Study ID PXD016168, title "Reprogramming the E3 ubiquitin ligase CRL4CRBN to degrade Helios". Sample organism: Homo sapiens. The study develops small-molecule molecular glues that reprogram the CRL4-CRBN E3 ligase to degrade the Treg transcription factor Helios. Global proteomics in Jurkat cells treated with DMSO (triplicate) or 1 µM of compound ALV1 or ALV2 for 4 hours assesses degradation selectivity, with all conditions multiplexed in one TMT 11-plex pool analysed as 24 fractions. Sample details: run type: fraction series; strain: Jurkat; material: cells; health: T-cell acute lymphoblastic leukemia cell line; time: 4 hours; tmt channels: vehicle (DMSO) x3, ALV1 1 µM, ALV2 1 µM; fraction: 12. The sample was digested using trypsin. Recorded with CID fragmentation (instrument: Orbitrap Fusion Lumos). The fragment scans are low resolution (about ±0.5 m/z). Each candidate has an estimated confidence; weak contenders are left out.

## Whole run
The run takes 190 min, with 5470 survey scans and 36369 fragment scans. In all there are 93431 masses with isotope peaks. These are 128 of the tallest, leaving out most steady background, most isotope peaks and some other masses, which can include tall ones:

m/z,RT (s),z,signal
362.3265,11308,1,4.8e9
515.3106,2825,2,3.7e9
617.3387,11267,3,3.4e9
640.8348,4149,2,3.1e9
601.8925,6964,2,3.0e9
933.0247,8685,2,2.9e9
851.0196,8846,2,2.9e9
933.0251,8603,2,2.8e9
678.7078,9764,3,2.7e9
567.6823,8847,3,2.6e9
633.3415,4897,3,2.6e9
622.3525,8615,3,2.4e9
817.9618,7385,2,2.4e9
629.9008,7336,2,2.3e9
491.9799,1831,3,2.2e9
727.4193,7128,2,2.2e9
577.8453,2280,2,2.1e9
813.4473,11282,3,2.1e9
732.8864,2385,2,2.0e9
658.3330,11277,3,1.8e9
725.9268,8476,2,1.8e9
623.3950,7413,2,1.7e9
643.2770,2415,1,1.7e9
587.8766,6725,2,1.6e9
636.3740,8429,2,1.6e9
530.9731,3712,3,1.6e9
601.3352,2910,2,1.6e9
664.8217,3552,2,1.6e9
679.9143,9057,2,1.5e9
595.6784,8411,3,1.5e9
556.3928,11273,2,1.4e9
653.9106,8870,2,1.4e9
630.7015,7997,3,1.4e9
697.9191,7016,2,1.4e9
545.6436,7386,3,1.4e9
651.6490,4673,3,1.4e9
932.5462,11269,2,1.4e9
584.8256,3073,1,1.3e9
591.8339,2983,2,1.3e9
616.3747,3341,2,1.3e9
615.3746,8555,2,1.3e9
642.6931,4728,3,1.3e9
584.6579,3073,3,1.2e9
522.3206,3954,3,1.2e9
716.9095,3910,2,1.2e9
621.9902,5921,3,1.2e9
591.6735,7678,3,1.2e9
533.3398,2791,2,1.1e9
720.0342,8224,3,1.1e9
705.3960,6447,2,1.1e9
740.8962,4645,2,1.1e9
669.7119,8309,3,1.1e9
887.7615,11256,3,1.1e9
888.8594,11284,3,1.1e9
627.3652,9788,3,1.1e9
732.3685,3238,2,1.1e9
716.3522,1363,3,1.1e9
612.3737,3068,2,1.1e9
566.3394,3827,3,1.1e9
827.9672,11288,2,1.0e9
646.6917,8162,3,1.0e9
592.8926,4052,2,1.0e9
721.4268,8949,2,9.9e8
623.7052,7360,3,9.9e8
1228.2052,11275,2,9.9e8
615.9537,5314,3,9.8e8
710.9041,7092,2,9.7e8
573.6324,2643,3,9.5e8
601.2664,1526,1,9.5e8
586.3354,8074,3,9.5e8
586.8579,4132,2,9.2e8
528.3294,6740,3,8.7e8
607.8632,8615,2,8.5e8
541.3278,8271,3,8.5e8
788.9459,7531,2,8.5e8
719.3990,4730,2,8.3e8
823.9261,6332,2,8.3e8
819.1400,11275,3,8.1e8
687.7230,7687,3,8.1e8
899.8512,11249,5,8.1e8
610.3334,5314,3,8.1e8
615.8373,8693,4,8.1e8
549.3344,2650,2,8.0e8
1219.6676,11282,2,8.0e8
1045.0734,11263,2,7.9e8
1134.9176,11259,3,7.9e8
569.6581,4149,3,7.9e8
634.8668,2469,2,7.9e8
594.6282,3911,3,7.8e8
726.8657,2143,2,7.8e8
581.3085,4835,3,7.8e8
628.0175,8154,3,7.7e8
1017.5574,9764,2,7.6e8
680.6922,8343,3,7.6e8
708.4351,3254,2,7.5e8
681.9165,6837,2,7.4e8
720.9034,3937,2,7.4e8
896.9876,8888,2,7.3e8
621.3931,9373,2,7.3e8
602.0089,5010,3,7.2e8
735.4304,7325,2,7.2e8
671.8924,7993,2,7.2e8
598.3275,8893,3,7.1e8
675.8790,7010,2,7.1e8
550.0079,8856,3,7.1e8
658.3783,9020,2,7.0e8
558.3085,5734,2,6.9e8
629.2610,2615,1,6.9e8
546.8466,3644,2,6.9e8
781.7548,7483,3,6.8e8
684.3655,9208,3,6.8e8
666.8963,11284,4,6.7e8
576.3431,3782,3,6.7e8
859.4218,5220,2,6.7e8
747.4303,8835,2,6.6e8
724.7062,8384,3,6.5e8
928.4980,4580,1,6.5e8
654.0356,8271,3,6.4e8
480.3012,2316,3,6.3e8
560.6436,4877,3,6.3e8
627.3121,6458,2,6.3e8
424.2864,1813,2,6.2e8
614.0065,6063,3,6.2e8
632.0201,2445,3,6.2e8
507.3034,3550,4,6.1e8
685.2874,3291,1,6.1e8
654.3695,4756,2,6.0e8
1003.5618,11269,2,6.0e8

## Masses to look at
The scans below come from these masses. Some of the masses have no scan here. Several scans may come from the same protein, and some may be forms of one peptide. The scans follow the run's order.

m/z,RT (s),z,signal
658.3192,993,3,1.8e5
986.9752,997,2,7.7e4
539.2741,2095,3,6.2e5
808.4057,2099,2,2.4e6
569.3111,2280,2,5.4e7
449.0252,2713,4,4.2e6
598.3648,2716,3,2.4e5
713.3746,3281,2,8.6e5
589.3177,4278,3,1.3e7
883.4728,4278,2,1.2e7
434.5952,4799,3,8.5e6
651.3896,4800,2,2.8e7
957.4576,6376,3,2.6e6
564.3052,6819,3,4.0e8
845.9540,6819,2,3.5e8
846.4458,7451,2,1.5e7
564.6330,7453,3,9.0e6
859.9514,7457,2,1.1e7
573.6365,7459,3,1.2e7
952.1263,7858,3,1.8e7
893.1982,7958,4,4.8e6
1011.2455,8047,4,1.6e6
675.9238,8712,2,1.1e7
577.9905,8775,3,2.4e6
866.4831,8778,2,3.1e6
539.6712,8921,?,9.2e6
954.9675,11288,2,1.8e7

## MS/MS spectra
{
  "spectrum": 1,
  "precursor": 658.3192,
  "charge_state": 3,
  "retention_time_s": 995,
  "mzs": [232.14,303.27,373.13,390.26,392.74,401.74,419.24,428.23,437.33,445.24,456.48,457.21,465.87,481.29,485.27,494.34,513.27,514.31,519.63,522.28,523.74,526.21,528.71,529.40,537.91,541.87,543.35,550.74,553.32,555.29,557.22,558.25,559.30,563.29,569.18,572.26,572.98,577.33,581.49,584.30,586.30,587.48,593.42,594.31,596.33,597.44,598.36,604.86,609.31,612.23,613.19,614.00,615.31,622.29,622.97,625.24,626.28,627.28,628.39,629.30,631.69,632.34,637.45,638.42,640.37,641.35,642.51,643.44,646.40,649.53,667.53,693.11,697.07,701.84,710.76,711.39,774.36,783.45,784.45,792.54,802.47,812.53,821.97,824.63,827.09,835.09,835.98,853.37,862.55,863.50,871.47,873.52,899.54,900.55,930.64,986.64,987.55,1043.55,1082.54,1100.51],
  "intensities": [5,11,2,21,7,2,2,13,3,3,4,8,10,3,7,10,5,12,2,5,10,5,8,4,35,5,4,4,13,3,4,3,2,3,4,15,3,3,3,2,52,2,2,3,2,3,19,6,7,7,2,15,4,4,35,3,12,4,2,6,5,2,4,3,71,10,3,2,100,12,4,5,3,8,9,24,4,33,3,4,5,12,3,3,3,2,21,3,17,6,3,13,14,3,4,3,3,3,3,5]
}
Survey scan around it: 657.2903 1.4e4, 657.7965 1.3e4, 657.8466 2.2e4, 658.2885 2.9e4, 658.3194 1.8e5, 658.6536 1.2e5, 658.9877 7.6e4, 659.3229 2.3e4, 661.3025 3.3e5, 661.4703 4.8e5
Annotated peaks:
y2 232.14
y3 303.27
y4 390.26
y5 553.32
y6 640.37
y7 711.39
y8 812.53
y9 899.54
y11 1043.55
y11++ 522.28
y12 1100.51
y13++ 586.30
b3 543.35
b6 802.47
b7 873.52
b8++ 465.87
b9 987.55
b10++ 537.91
b14++ 710.76
b16++ 835.98
b11-H2O++ 572.26
b12-H2O++ 622.97
b15-H2O++ 783.45
b17-H2O++ 862.55
y6 M+1 641.35
y9 M+1 900.55
Proposed sequence: [TMT6plex]-SPETGTAGGSSTASYSAGR, secure

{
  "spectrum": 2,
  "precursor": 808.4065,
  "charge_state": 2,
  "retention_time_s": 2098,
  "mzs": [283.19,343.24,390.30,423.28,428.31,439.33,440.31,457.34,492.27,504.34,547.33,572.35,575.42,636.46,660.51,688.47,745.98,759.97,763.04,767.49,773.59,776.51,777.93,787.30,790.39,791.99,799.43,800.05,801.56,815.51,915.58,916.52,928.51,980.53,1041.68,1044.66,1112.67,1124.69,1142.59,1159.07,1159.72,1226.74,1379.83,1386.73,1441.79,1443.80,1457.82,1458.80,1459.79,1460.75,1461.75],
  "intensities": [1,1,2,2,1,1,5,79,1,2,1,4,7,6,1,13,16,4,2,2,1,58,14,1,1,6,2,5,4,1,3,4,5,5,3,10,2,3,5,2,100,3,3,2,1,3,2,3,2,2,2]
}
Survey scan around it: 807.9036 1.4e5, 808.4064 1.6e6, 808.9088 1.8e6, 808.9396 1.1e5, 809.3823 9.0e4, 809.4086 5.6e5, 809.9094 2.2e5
Annotated peaks:
y4 457.34
y5 572.35
y8 928.51
y9 1041.68
y10 1112.67
y11 1226.74
b1 390.30
b2 504.34
b3 575.42
b4 688.47
b5 801.56
b6 915.58
b7 1044.66
b8 1159.72
b11 1441.79
y4-H2O 439.33
y4-NH3 440.31
b8-NH3 1142.59
Proposed sequence: [TMT6plex]-C[Carbamidomethyl]NAIINEDPNAR, secure

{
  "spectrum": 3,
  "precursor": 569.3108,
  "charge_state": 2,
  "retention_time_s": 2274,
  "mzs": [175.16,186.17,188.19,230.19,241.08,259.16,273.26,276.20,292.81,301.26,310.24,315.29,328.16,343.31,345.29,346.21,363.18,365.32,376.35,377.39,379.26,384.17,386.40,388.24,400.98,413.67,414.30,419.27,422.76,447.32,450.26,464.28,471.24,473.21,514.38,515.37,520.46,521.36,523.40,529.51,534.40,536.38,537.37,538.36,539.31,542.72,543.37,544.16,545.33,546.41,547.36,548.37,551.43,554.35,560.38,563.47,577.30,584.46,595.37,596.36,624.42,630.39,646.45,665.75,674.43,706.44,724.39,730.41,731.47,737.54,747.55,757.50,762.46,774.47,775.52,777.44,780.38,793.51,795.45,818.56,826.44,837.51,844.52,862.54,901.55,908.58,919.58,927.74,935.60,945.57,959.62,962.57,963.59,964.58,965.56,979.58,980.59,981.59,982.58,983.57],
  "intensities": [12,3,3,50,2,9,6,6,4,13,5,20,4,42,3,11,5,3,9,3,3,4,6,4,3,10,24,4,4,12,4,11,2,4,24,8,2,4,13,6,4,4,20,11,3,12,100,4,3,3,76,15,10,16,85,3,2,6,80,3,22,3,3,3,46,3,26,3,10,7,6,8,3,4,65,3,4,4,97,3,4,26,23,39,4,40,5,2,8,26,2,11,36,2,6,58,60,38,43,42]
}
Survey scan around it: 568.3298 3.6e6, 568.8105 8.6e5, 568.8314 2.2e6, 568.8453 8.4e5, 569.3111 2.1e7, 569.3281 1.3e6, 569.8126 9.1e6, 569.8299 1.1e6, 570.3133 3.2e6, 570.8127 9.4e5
Annotated peaks:
y1 175.16
y2 276.20
y3 363.18
y4 464.28
y5 595.37
y6 724.39
y7 795.45
b1 343.31
b2 414.30
b3 543.37
b4 674.43
b5 775.52
b6 862.54
b7 963.59
y2-NH3 259.16
y3-H2O 345.29
y3-NH3 346.21
y4-NH3 447.32
y5-H2O 577.30
y6-H2O 706.44
y7-H2O 777.44
b5-H2O 757.50
b6-H2O 844.52
b7-H2O 945.57
a1 315.29
a2 386.40
a4 646.45
a7 935.60
precursor-H2O++ 560.38
y5 M+1 596.36
b7 M+1 964.58
Proposed sequence: [TMT6plex]-LAEMTSTR, secure

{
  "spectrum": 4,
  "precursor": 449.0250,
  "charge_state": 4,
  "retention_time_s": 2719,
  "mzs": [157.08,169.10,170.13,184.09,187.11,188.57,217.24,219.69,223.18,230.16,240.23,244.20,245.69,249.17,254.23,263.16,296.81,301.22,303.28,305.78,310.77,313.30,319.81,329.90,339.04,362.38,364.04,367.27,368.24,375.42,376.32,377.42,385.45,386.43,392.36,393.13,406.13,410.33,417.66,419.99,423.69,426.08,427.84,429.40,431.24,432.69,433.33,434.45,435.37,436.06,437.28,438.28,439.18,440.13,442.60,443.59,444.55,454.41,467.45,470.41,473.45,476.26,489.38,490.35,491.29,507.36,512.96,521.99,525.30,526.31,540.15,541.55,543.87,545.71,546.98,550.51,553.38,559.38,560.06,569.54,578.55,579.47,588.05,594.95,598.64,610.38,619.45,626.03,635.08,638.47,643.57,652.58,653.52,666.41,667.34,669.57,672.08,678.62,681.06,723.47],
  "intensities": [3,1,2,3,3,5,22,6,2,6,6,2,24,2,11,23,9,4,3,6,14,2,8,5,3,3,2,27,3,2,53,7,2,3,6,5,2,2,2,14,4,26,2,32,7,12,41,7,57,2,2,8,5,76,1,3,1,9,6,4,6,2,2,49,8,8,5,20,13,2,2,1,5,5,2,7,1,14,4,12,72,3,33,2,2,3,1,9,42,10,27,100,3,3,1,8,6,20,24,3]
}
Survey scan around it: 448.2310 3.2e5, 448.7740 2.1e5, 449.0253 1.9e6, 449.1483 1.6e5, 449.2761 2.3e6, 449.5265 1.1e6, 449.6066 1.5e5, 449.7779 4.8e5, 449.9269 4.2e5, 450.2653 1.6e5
Annotated peaks:
y1 376.32
y2 433.33
y2++ 217.24
y3 490.35
y3++ 245.69
y8++ 521.99
y9++ 578.55
y10++ 635.08
y11++ 678.62
b1 367.27
b2 438.28
b3 525.30
b3++ 263.16
b4 638.47
b8++ 559.38
b9++ 588.05
b10++ 652.58
b11++ 681.06
y9-H2O++ 569.54
y10-H2O++ 626.03
b3-H2O 507.36
b10-H2O++ 643.57
b6++ or b11+++ 454.41
b1 M+1 368.24
y1 M+1 377.42
y2 M+1 434.45
y3 M+1 491.29
b3 M+1 526.31
Proposed sequence: [TMT6plex]-HASLIRPLGEGGK[TMT6plex], secure

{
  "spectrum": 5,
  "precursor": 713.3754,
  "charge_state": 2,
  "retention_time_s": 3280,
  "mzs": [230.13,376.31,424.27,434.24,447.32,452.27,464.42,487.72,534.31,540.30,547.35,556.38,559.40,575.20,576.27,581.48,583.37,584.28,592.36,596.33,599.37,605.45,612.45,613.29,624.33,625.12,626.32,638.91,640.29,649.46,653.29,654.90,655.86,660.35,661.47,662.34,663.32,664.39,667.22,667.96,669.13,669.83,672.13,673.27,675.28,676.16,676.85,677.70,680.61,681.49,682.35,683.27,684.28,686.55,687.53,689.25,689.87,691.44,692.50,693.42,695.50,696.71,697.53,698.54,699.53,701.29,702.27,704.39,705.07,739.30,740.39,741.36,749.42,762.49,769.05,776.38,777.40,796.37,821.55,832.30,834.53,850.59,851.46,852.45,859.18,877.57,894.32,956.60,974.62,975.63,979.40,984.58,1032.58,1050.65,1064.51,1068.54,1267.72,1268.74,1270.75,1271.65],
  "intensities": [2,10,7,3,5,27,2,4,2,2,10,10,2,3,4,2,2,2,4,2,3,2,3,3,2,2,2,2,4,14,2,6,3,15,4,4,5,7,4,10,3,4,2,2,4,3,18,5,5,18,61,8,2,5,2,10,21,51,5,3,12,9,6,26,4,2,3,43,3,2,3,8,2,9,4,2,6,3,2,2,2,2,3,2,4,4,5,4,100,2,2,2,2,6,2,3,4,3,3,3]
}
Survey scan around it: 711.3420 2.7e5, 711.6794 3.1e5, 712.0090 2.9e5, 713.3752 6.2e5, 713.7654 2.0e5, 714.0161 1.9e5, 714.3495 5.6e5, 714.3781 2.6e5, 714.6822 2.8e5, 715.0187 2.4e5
Annotated peaks: none made
Proposed sequence: no confident match

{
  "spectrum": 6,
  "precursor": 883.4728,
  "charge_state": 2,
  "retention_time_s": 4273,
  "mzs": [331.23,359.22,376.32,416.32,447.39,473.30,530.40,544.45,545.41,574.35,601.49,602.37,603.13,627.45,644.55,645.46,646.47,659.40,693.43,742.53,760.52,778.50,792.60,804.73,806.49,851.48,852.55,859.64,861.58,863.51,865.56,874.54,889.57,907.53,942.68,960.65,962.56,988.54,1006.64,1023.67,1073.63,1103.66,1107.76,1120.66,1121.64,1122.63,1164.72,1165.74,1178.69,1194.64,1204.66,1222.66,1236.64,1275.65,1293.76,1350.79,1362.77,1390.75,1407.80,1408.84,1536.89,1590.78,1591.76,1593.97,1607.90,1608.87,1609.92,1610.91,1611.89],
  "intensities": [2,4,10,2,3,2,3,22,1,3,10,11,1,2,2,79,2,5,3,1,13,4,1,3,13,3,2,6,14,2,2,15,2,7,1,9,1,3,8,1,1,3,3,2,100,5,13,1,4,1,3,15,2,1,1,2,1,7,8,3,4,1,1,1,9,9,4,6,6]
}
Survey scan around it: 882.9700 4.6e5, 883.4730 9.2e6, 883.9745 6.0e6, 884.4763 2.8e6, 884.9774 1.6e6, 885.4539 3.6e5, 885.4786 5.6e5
Annotated peaks:
y1 376.32
y2 447.39
y3 544.45
y4 645.46
y5 760.52
y6 859.64
y7 960.65
y8 1107.76
y9 1164.72
y11 1350.79
y12 1407.80
b1 359.22
b2 416.32
b3 473.30
b4 602.37
b5 659.40
b6 806.49
b7 907.53
b8 1006.64
b9 1121.64
b10 1222.66
y4-H2O 627.45
b7-H2O 889.57
b8-H2O 988.54
b9-H2O 1103.66
b10-H2O 1204.66
a4 574.35
a6 778.50
precursor-H2O++ 874.54
y3 M+1 545.41
y4 M+1 646.47
b9 M+1 1122.63
y9 M+1 1165.74
y12 M+1 1408.84
Proposed sequence: [TMT6plex]-EGGEGFTVDTPAK[TMT6plex], secure

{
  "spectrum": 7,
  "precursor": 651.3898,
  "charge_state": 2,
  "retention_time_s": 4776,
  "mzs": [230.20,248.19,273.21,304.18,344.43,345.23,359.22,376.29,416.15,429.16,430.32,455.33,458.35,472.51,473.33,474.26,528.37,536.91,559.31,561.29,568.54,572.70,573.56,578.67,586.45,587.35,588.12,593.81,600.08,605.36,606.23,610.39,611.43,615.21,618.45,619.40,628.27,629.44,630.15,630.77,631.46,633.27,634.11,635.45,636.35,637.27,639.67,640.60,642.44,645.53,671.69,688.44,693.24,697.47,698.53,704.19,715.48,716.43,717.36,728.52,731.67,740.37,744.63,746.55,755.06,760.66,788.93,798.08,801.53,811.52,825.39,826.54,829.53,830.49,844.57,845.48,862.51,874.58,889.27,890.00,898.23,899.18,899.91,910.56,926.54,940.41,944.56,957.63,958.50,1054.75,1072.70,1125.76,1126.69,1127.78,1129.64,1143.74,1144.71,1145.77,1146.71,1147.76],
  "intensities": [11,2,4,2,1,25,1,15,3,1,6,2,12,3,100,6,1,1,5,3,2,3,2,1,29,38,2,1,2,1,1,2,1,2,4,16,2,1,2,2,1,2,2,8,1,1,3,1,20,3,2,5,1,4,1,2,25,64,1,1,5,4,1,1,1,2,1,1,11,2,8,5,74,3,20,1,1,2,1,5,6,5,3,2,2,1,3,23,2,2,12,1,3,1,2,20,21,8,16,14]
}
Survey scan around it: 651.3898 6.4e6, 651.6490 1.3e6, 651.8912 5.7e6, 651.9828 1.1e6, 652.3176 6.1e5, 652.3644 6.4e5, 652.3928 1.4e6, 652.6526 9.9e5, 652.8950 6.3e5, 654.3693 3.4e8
Annotated peaks:
y1 376.29
y2 473.33
y3 586.45
y4 715.48
y5 844.57
y6 957.63
b1 345.23
b2 458.35
b3 587.35
b4 716.43
b5 829.53
b6 926.54
y2-H2O 455.33
y4-H2O 697.47
b5-H2O 811.52
a2 430.32
a3 559.31
a4 688.44
a5 801.53
precursor-H2O++ 642.44
y2 M+1 474.26
y4-H2O M+1 698.53
b4 M+1 717.36
b5 M+1 830.49
y5 M+1 845.48
y6 M+1 958.50
Proposed sequence: [TMT6plex]-DLEELPK[TMT6plex], secure

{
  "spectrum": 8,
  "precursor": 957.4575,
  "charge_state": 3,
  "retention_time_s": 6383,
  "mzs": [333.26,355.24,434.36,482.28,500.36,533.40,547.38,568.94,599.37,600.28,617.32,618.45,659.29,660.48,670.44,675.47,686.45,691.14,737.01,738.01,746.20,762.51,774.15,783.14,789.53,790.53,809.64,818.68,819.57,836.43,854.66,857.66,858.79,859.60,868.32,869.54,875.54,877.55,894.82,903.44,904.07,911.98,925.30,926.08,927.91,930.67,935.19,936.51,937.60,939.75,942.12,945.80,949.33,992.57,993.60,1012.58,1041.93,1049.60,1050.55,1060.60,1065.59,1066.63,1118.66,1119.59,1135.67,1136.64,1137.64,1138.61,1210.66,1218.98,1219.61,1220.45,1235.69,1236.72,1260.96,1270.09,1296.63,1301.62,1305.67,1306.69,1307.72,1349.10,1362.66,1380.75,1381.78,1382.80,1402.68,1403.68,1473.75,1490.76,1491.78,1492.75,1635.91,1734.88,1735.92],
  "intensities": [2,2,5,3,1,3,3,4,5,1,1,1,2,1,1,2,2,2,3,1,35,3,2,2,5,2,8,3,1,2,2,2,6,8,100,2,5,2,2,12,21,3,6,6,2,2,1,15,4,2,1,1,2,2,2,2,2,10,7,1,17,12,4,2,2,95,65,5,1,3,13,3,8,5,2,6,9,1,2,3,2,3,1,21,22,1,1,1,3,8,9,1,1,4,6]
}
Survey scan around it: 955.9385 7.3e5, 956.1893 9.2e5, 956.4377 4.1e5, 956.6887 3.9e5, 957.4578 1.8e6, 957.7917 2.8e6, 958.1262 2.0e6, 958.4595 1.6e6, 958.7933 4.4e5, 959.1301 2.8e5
Annotated peaks:
y3 333.26
y4 434.36
y5 547.38
y7 762.51
y8 877.55
y10 1049.60
y12 1235.69
y13 1306.69
y15 1490.76
y15++ 746.20
y18++ 903.44
b5 789.53
b6 936.51
b7 1065.59
b10 1380.75
b12++ 783.14
b13++ 818.68
y15-NH3 1473.75
y15-H2O++ 737.01
b13-H2O++ 809.64
y17++ or b14++ 868.32
b8 or y11 1136.64
b5 M+1 790.53
b6 M+1 937.60
y10 M+1 1050.55
b7 M+1 1066.63
y12 M+1 1236.72
y13 M+1 1307.72
b10 M+1 1381.78
y15 M+1 1491.78
Proposed sequence: [TMT6plex]-VTTEEFEAPM[Oxidation]PSAVSGDDSQLTASR, secure

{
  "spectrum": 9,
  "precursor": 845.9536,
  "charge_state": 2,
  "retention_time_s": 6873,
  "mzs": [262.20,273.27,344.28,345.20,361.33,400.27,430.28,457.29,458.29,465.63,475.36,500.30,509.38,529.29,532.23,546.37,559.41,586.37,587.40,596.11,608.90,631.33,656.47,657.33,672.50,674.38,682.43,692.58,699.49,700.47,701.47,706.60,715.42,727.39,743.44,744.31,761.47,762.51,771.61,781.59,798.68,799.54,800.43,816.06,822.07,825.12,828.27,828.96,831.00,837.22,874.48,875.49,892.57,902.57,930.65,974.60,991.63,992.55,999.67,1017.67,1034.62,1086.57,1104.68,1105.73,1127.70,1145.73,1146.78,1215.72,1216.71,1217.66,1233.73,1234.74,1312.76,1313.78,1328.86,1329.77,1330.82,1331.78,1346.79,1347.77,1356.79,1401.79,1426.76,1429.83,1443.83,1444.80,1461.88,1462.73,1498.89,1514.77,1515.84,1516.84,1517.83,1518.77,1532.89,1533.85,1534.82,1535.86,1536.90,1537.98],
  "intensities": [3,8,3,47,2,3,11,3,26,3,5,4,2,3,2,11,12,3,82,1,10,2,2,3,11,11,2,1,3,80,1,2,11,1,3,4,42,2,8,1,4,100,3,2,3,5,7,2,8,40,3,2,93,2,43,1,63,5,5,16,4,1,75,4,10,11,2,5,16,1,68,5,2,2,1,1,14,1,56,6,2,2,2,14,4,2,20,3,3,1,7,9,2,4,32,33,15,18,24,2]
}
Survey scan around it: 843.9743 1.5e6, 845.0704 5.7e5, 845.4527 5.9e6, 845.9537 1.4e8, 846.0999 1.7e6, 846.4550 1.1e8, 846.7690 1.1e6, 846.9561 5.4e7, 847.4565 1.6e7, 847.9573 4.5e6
Annotated peaks:
y2 262.20
y3 361.33
y4 475.36
y5 546.37
y6 674.38
y7 761.47
y8 892.57
y9 991.63
y10 1104.68
y11 1233.73
y12 1346.79
b1 345.20
b3 587.40
b4 700.47
b5 799.54
b6 930.65
b7 1017.67
b8 1145.73
b9 1216.71
b10 1330.82
b11 1429.83
b12 1516.84
y3-NH3 344.28
y4-H2O 457.29
y5-NH3 529.29
y6-H2O 656.47
y6-NH3 657.33
y7-H2O 743.44
y8-H2O 874.48
y11-H2O 1215.72
b4-H2O 682.43
b7-H2O 999.67
b8-H2O 1127.70
b10-H2O 1312.76
b12-H2O 1498.89
a2 430.28
a3 559.41
a4 672.50
a5 771.61
b2 or y4-NH3 458.29
precursor-H2O++ 837.22
b4 M+1 701.47
y7 M+1 762.51
b5 M+1 800.43
y9 M+1 992.55
y10 M+1 1105.73
b8 M+1 1146.78
b9 M+1 1217.66
y11 M+1 1234.74
b10 M+1 1331.78
y12 M+1 1347.77
b12 M+1 1517.83
Proposed sequence: [TMT6plex]-DIELVMSQANVSR, secure

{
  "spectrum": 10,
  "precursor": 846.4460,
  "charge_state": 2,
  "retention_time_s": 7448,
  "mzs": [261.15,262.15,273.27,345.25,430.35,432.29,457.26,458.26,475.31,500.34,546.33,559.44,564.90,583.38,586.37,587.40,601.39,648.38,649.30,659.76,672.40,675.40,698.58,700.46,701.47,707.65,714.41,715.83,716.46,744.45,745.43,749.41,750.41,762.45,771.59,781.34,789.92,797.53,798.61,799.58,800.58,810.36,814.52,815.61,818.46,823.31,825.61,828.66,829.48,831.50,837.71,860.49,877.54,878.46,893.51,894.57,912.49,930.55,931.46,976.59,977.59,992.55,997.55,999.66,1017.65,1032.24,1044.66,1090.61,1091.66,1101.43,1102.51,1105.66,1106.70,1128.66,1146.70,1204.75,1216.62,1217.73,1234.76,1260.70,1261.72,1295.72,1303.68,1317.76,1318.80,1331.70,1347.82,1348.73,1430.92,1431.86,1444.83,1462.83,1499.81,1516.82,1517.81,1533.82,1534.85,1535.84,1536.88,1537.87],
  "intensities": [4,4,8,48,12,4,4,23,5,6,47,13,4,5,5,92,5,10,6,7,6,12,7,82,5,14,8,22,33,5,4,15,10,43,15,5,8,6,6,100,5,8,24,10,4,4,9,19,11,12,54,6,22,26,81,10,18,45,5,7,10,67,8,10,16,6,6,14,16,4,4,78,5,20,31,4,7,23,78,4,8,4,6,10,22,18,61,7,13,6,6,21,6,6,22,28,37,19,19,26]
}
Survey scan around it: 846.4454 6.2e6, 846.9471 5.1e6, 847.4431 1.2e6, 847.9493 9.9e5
Relative to scan 9, this peptide measures about 0.98 Da heavier. Shared peaks include that scan's b1, b3, b4, b5, b6, b7, y4 and y5.
Annotated peaks:
y4 475.31
y5 546.33
y6 675.40
y7 762.45
y8 893.51
y9 992.55
y10 1105.66
y11 1234.76
y12 1347.82
b1 345.25
b3 587.40
b4 700.46
b5 799.58
b6 930.55
b7 1017.65
b8 1146.70
b9 1217.73
b10 1331.70
b11 1430.92
b12 1517.81
y4-H2O 457.26
y7-H2O 744.45
y11-H2O 1216.62
b6-H2O 912.49
b7-H2O 999.66
b8-H2O 1128.66
b12-H2O 1499.81
a2 430.35
a3 559.44
a4 672.40
a5 771.59
b2 or y4-NH3 458.26
precursor-H2O++ 837.71
b4 M+1 701.47
b5 M+1 800.58
y8 M+1 894.57
b6 M+1 931.46
y10 M+1 1106.70
y12 M+1 1348.73
b11 M+1 1431.86
Proposed sequence: [TMT6plex]-DIELVMSQ[Deamidated]ANVSR, secure

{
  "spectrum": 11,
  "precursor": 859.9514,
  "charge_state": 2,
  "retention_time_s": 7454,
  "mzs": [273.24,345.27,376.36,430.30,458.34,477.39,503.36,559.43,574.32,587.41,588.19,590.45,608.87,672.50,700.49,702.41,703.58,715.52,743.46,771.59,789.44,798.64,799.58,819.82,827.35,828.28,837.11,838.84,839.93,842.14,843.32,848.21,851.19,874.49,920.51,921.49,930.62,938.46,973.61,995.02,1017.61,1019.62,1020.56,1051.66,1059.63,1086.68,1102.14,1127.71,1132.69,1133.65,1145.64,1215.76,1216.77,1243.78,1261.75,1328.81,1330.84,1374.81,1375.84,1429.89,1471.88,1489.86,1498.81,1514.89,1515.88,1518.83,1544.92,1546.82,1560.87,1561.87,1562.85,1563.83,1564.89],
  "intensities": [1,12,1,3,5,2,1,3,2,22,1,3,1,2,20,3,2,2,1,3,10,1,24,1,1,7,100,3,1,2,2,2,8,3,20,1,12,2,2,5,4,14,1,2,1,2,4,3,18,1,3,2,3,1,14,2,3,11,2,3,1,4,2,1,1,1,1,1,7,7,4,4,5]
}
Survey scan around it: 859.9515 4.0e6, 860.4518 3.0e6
Compared with scan 9, this peptide measures about 28.00 Da heavier. The peaks in common include that scan's b4, b5, b6, b7, b8, b9, b10 and b11. Moved by the same mass: scan 9's y4 to 503.36, y6 to 702.41, y7 to 789.44, y8 to 920.51, y9 to 1019.62.
Annotated peaks:
y4 503.36
y6 702.41
y7 789.44
y8 920.51
y9 1019.62
y10 1132.69
y11 1261.75
y12 1374.81
b1 345.27
b2 458.34
b3 587.41
b4 700.49
b5 799.58
b6 930.62
b7 1017.61
b8 1145.64
b9 1216.77
b10 1330.84
b11 1429.89
b8-H2O 1127.71
a2 430.30
a3 559.43
a4 672.50
a5 771.59
precursor-H2O++ 851.19
y8 M+1 921.49
y9 M+1 1020.56
y10 M+1 1133.65
y12 M+1 1375.84
Proposed sequence: [TMT6plex]-DIELVMSQANVS[Formyl]R, probable

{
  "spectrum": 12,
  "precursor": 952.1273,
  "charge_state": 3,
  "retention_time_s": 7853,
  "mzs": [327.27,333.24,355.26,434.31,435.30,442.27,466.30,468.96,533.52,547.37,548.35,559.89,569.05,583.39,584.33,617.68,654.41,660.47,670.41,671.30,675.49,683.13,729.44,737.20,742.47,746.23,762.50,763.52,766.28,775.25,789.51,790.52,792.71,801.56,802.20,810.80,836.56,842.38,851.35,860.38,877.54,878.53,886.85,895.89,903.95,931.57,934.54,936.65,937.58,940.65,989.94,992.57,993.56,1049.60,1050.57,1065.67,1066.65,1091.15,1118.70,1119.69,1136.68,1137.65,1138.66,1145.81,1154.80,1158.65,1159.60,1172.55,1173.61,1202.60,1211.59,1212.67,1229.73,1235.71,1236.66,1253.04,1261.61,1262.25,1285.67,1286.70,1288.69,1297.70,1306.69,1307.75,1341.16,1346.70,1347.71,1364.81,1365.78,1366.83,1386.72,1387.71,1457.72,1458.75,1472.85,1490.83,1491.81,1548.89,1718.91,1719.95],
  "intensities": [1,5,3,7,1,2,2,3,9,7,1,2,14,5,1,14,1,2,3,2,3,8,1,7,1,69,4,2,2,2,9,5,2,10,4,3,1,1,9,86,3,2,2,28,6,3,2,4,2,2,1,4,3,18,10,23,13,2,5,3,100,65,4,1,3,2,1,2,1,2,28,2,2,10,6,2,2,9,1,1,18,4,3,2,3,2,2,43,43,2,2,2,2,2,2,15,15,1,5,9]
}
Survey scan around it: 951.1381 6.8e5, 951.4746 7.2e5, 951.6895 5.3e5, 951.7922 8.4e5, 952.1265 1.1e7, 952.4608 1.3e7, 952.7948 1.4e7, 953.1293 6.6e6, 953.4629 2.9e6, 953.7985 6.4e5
Compared with scan 8, the neutral mass is about 15.99 Da lighter. The peaks in common include that scan's y5, y7, y8, y10, y12, y13, y15 and y15++. Shifted by that mass, divided by the ion's charge: that scan's b10 to 1364.81, y18++ to 895.89.
Annotated peaks:
y3 333.24
y4 434.31
y5 547.37
y6 675.49
y7 762.50
y8 877.54
y9 992.57
y10 1049.60
y12 1235.71
y13 1306.69
y15 1490.83
y15++ 746.23
y18++ 895.89
b4 660.47
b5 789.51
b6 936.65
b7 1065.67
b7++ 533.52
b10 1364.81
b12 1548.89
b20++ 1154.80
b22++ 1261.61
y15-H2O 1472.85
b13-H2O++ 801.56
y11++ or b8++ 569.05
b14++ or y17++ 860.38
b8 or y11 1136.68
y4 M+1 435.30
y5 M+1 548.35
y7 M+1 763.52
b5 M+1 790.52
y8 M+1 878.53
b6 M+1 937.58
y9 M+1 993.56
y10 M+1 1050.57
b7 M+1 1066.65
y12 M+1 1236.66
y13 M+1 1307.75
b10 M+1 1365.78
y15 M+1 1491.81
Proposed sequence: [TMT6plex]-VTTEEFEAPMPSAVSGDDSQLTASR, secure

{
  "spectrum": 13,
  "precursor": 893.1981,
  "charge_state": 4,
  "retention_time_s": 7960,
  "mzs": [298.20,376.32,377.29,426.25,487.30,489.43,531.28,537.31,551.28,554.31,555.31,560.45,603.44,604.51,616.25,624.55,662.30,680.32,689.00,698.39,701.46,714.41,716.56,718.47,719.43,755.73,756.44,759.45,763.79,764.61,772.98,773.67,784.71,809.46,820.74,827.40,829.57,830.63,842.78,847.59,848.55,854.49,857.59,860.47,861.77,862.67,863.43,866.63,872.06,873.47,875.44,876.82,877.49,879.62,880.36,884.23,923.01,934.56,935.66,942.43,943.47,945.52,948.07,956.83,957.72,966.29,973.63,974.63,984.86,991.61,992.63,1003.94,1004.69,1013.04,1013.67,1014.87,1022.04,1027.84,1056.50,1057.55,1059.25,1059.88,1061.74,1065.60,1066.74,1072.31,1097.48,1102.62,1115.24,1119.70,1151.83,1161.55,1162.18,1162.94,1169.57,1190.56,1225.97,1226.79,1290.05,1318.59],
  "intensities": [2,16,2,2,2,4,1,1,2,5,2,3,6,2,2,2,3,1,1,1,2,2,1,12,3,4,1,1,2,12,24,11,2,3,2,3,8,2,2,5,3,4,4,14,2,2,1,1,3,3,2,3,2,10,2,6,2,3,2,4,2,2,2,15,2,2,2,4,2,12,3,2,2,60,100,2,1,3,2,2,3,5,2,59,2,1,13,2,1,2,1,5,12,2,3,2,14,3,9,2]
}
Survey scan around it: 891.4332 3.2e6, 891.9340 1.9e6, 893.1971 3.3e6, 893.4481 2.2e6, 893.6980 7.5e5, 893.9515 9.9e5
Annotated peaks:
y1 376.32
y2 489.43
y3 603.44
y4 718.47
y5 847.59
y6 934.56
y7 991.61
y8 1119.70
y12++ 772.98
b4 662.30
b16++ 956.83
b17++ 1013.04
b18++ 1061.74
b19++ 1097.48
b20++ 1161.55
b21++ 1225.97
b22++ 1290.05
y7-H2O 973.63
b8-H2O 1065.60
y1 M+1 377.29
y3 M+1 604.51
y4 M+1 719.43
y5 M+1 848.55
y6 M+1 935.66
y7 M+1 992.63
b8-H2O M+1 1066.74
Proposed sequence: [TMT6plex]-ADDMPPVQGTVAEHSFLPAEQQGSEDNLK[TMT6plex] at M+1, probable

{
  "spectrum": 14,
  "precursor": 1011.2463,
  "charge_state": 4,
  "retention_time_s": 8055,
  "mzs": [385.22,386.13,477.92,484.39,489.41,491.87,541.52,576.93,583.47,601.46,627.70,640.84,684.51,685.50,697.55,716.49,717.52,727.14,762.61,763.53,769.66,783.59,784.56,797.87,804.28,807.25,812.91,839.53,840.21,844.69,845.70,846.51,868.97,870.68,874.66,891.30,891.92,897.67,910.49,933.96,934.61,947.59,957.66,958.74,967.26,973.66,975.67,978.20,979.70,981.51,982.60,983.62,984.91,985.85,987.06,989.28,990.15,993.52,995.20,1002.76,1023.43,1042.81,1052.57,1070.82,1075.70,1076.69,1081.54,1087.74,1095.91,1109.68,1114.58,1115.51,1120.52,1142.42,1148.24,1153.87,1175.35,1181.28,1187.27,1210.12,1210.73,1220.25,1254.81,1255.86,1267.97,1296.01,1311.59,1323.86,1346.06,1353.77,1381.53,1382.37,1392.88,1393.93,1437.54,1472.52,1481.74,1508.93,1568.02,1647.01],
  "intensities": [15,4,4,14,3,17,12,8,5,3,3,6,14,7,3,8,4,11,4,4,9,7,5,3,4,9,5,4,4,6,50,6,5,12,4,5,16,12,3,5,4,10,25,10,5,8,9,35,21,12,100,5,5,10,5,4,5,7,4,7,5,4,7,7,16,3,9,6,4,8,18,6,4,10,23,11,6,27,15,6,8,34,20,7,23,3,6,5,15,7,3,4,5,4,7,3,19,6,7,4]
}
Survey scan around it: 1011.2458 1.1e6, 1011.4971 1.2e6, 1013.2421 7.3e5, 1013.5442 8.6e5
Annotated peaks:
y3 385.22
y4 484.39
y5 583.47
y6 684.51
y7 783.59
y8 870.68
y9 957.66
y10 1070.82
y12 1254.81
y14 1508.93
b5 716.49
b7 982.60
b7++ 491.87
b8 1081.54
b8++ 541.52
b12++ 727.14
b22++ 1267.97
b22+++ 845.70
b33+++ 1220.25
y13-H3PO4 1323.86
b24-H3PO4++ 1346.06
b32+++ or b33-H3PO4+++ 1187.27
y3 M+1 386.13
y6 M+1 685.50
b5 M+1 717.52
y9 M+1 958.74
b7 M+1 983.62
y12 M+1 1255.86
Proposed sequence: [TMT6plex]-NTAAEEHVAQGDATLEHSTNLDSS[Phospho]PSLSSVTVVPLR, favoured; alternatively [TMT6plex]-NTAAEEHVAQGDATLEHSTNLDS[Phospho]SPSLSSVTVVPLR, outside chance

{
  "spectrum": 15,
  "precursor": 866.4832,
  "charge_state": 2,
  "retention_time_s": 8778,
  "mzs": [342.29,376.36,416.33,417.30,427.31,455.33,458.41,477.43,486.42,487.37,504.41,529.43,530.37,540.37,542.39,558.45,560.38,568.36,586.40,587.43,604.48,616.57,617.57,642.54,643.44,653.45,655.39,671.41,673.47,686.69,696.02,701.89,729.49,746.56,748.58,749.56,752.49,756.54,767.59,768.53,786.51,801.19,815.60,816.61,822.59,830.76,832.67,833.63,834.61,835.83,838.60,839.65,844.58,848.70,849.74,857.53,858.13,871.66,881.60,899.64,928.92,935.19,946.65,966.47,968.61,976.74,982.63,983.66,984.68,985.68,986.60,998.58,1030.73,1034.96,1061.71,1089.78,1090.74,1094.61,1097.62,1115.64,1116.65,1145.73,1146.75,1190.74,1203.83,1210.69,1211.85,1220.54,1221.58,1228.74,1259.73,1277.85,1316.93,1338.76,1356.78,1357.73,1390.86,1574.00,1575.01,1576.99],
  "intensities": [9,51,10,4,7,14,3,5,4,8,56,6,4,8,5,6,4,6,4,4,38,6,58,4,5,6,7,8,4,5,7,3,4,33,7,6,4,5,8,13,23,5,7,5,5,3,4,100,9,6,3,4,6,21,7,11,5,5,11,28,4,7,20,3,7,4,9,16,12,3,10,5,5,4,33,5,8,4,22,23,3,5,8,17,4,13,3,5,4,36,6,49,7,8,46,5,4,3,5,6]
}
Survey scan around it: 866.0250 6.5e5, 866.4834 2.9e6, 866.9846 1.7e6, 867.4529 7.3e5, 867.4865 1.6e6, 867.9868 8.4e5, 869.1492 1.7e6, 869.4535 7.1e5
Annotated peaks:
y1 376.36
y2 504.41
y3 617.57
y4 746.56
y5 833.63
y6 946.65
y7 1061.71
y8 1190.74
y9 1277.85
y10 1390.86
y10++ 696.02
y11++ 752.49
b3 342.29
b4 455.33
b5 542.39
b6 671.41
b7 786.51
b8 899.64
b9 986.60
b10 1115.64
b11 1228.74
b12 1356.78
y2-H2O 486.42
y2-NH3 487.37
y4-NH3 729.49
y5-H2O 815.60
y9-H2O 1259.73
b6-H2O 653.45
b7-H2O 768.53
b8-H2O 881.60
b9-H2O 968.61
b10-H2O 1097.62
b11-H2O 1210.69
b12-H2O 1338.76
a4 427.31
a6 643.44
precursor-H2O++ 857.53
y5 M+1 834.61
b10 M+1 1116.65
b11-H2O M+1 1211.85
b12 M+1 1357.73
Proposed sequence: LDIISEDISELQK[TMT6plex], secure

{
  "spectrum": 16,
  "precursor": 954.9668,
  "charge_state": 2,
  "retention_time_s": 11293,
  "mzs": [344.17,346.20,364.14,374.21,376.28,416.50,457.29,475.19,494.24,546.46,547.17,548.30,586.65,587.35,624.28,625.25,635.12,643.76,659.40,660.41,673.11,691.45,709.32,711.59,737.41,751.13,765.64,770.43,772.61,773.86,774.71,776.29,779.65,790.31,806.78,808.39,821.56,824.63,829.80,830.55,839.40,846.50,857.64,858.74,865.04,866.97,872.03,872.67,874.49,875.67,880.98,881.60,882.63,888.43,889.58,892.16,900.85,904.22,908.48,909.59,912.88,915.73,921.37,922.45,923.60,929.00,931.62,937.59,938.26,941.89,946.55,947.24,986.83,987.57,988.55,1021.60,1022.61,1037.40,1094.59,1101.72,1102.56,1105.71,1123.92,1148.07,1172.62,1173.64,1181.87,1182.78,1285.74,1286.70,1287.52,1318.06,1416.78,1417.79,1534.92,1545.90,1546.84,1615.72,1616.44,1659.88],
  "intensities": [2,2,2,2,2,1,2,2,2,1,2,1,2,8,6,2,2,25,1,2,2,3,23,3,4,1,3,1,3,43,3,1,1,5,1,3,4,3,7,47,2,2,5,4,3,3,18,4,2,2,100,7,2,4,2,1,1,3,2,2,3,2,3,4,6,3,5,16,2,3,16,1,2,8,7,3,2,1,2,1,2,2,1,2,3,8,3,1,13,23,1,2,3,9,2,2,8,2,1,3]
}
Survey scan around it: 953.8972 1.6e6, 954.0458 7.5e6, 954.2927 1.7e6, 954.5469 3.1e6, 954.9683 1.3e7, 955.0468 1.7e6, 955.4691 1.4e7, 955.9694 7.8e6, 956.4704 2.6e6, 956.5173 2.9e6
Annotated peaks:
y3 364.14
y5 624.28
y6 737.41
y7 808.39
y8 922.45
y9 1021.60
b1 344.17
b6 888.43
b7 987.57
b9 1172.62
b10 1285.74
b11 1416.78
y3-H2O 346.20
y7-H2O 790.31
y5 M+1 625.25
b6 M+1 889.58
y9 M+1 1022.61
Proposed sequence: [TMT6plex]-NN[Deamidated]SNDIVNAIMELTM, uncertain; alternatively [TMT6plex]-N[Deamidated]NSNDIVNAIMELTM, outside chance; alternatively [TMT6plex]-NNSN[Deamidated]DIVNAIMELTM, outside chance

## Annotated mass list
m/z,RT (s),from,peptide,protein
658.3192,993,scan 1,[TMT6plex]-SPETGTAGGSSTASYSAGR,BOD1L1
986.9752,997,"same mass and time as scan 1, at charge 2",[TMT6plex]-SPETGTAGGSSTASYSAGR,BOD1L1
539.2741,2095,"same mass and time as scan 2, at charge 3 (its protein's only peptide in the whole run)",[TMT6plex]-C[Carbamidomethyl]NAIINEDPNAR,KIF1C (rests on one peptide)
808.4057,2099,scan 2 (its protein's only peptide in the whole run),[TMT6plex]-C[Carbamidomethyl]NAIINEDPNAR,KIF1C (rests on one peptide)
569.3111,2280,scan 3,[TMT6plex]-LAEMTSTR,RB1
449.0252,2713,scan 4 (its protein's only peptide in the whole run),[TMT6plex]-HASLIRPLGEGGK[TMT6plex],COG5 (rests on one peptide)
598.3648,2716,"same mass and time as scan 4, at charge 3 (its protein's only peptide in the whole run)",[TMT6plex]-HASLIRPLGEGGK[TMT6plex],COG5 (rests on one peptide)
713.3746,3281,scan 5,unassigned,-
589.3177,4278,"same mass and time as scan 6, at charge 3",[TMT6plex]-EGGEGFTVDTPAK[TMT6plex],BOD1L1
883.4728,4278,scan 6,[TMT6plex]-EGGEGFTVDTPAK[TMT6plex],BOD1L1
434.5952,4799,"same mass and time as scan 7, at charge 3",[TMT6plex]-DLEELPK[TMT6plex],BOD1L1
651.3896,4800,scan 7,[TMT6plex]-DLEELPK[TMT6plex],BOD1L1
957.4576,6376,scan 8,[TMT6plex]-VTTEEFEAPM[Oxidation]PSAVSGDDSQLTASR,BOD1L1
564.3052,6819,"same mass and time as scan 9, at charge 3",[TMT6plex]-DIELVMSQANVSR,NACA
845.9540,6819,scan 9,[TMT6plex]-DIELVMSQANVSR,NACA
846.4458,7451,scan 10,[TMT6plex]-DIELVMSQ[Deamidated]ANVSR,NACA
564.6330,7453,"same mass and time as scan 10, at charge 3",[TMT6plex]-DIELVMSQ[Deamidated]ANVSR,NACA
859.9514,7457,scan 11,[TMT6plex]-DIELVMSQANVS[Formyl]R,NACA
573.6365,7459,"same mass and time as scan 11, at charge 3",[TMT6plex]-DIELVMSQANVS[Formyl]R,NACA
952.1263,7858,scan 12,[TMT6plex]-VTTEEFEAPMPSAVSGDDSQLTASR,BOD1L1
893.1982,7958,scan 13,[TMT6plex]-ADDMPPVQGTVAEHSFLPAEQQGSEDNLK[TMT6plex] at M+1,BOD1L1
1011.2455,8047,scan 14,[TMT6plex]-NTAAEEHVAQGDATLEHSTNLDSS[Phospho]PSLSSVTVVPLR (site uncertain),BOD1L1
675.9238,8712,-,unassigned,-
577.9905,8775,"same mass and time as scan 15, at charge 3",LDIISEDISELQK[TMT6plex],NUP54
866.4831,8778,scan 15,LDIISEDISELQK[TMT6plex],NUP54
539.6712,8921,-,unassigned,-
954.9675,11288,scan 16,[TMT6plex]-NN[Deamidated]SNDIVNAIMELTM (site uncertain),NACA

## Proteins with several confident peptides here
- Scans 1, 6, 7, 8, 12, 13 and 14: 6 peptides of Biorientation of chromosomes in cell division protein 1-like 1 (BOD1L1, Q8NFC6). These scans cover residues 1258-1293, 1345-1357, 2110-2134, 2475-2493, 2536-2564 and 2817-2823 of its 3051 residues.
- Scans 9, 10, 11 and 16: 2 peptides of Nascent polypeptide-associated complex subunit alpha (NACA, Q13765). These scans cover residues 180-192 and 201-215 of its 215 residues.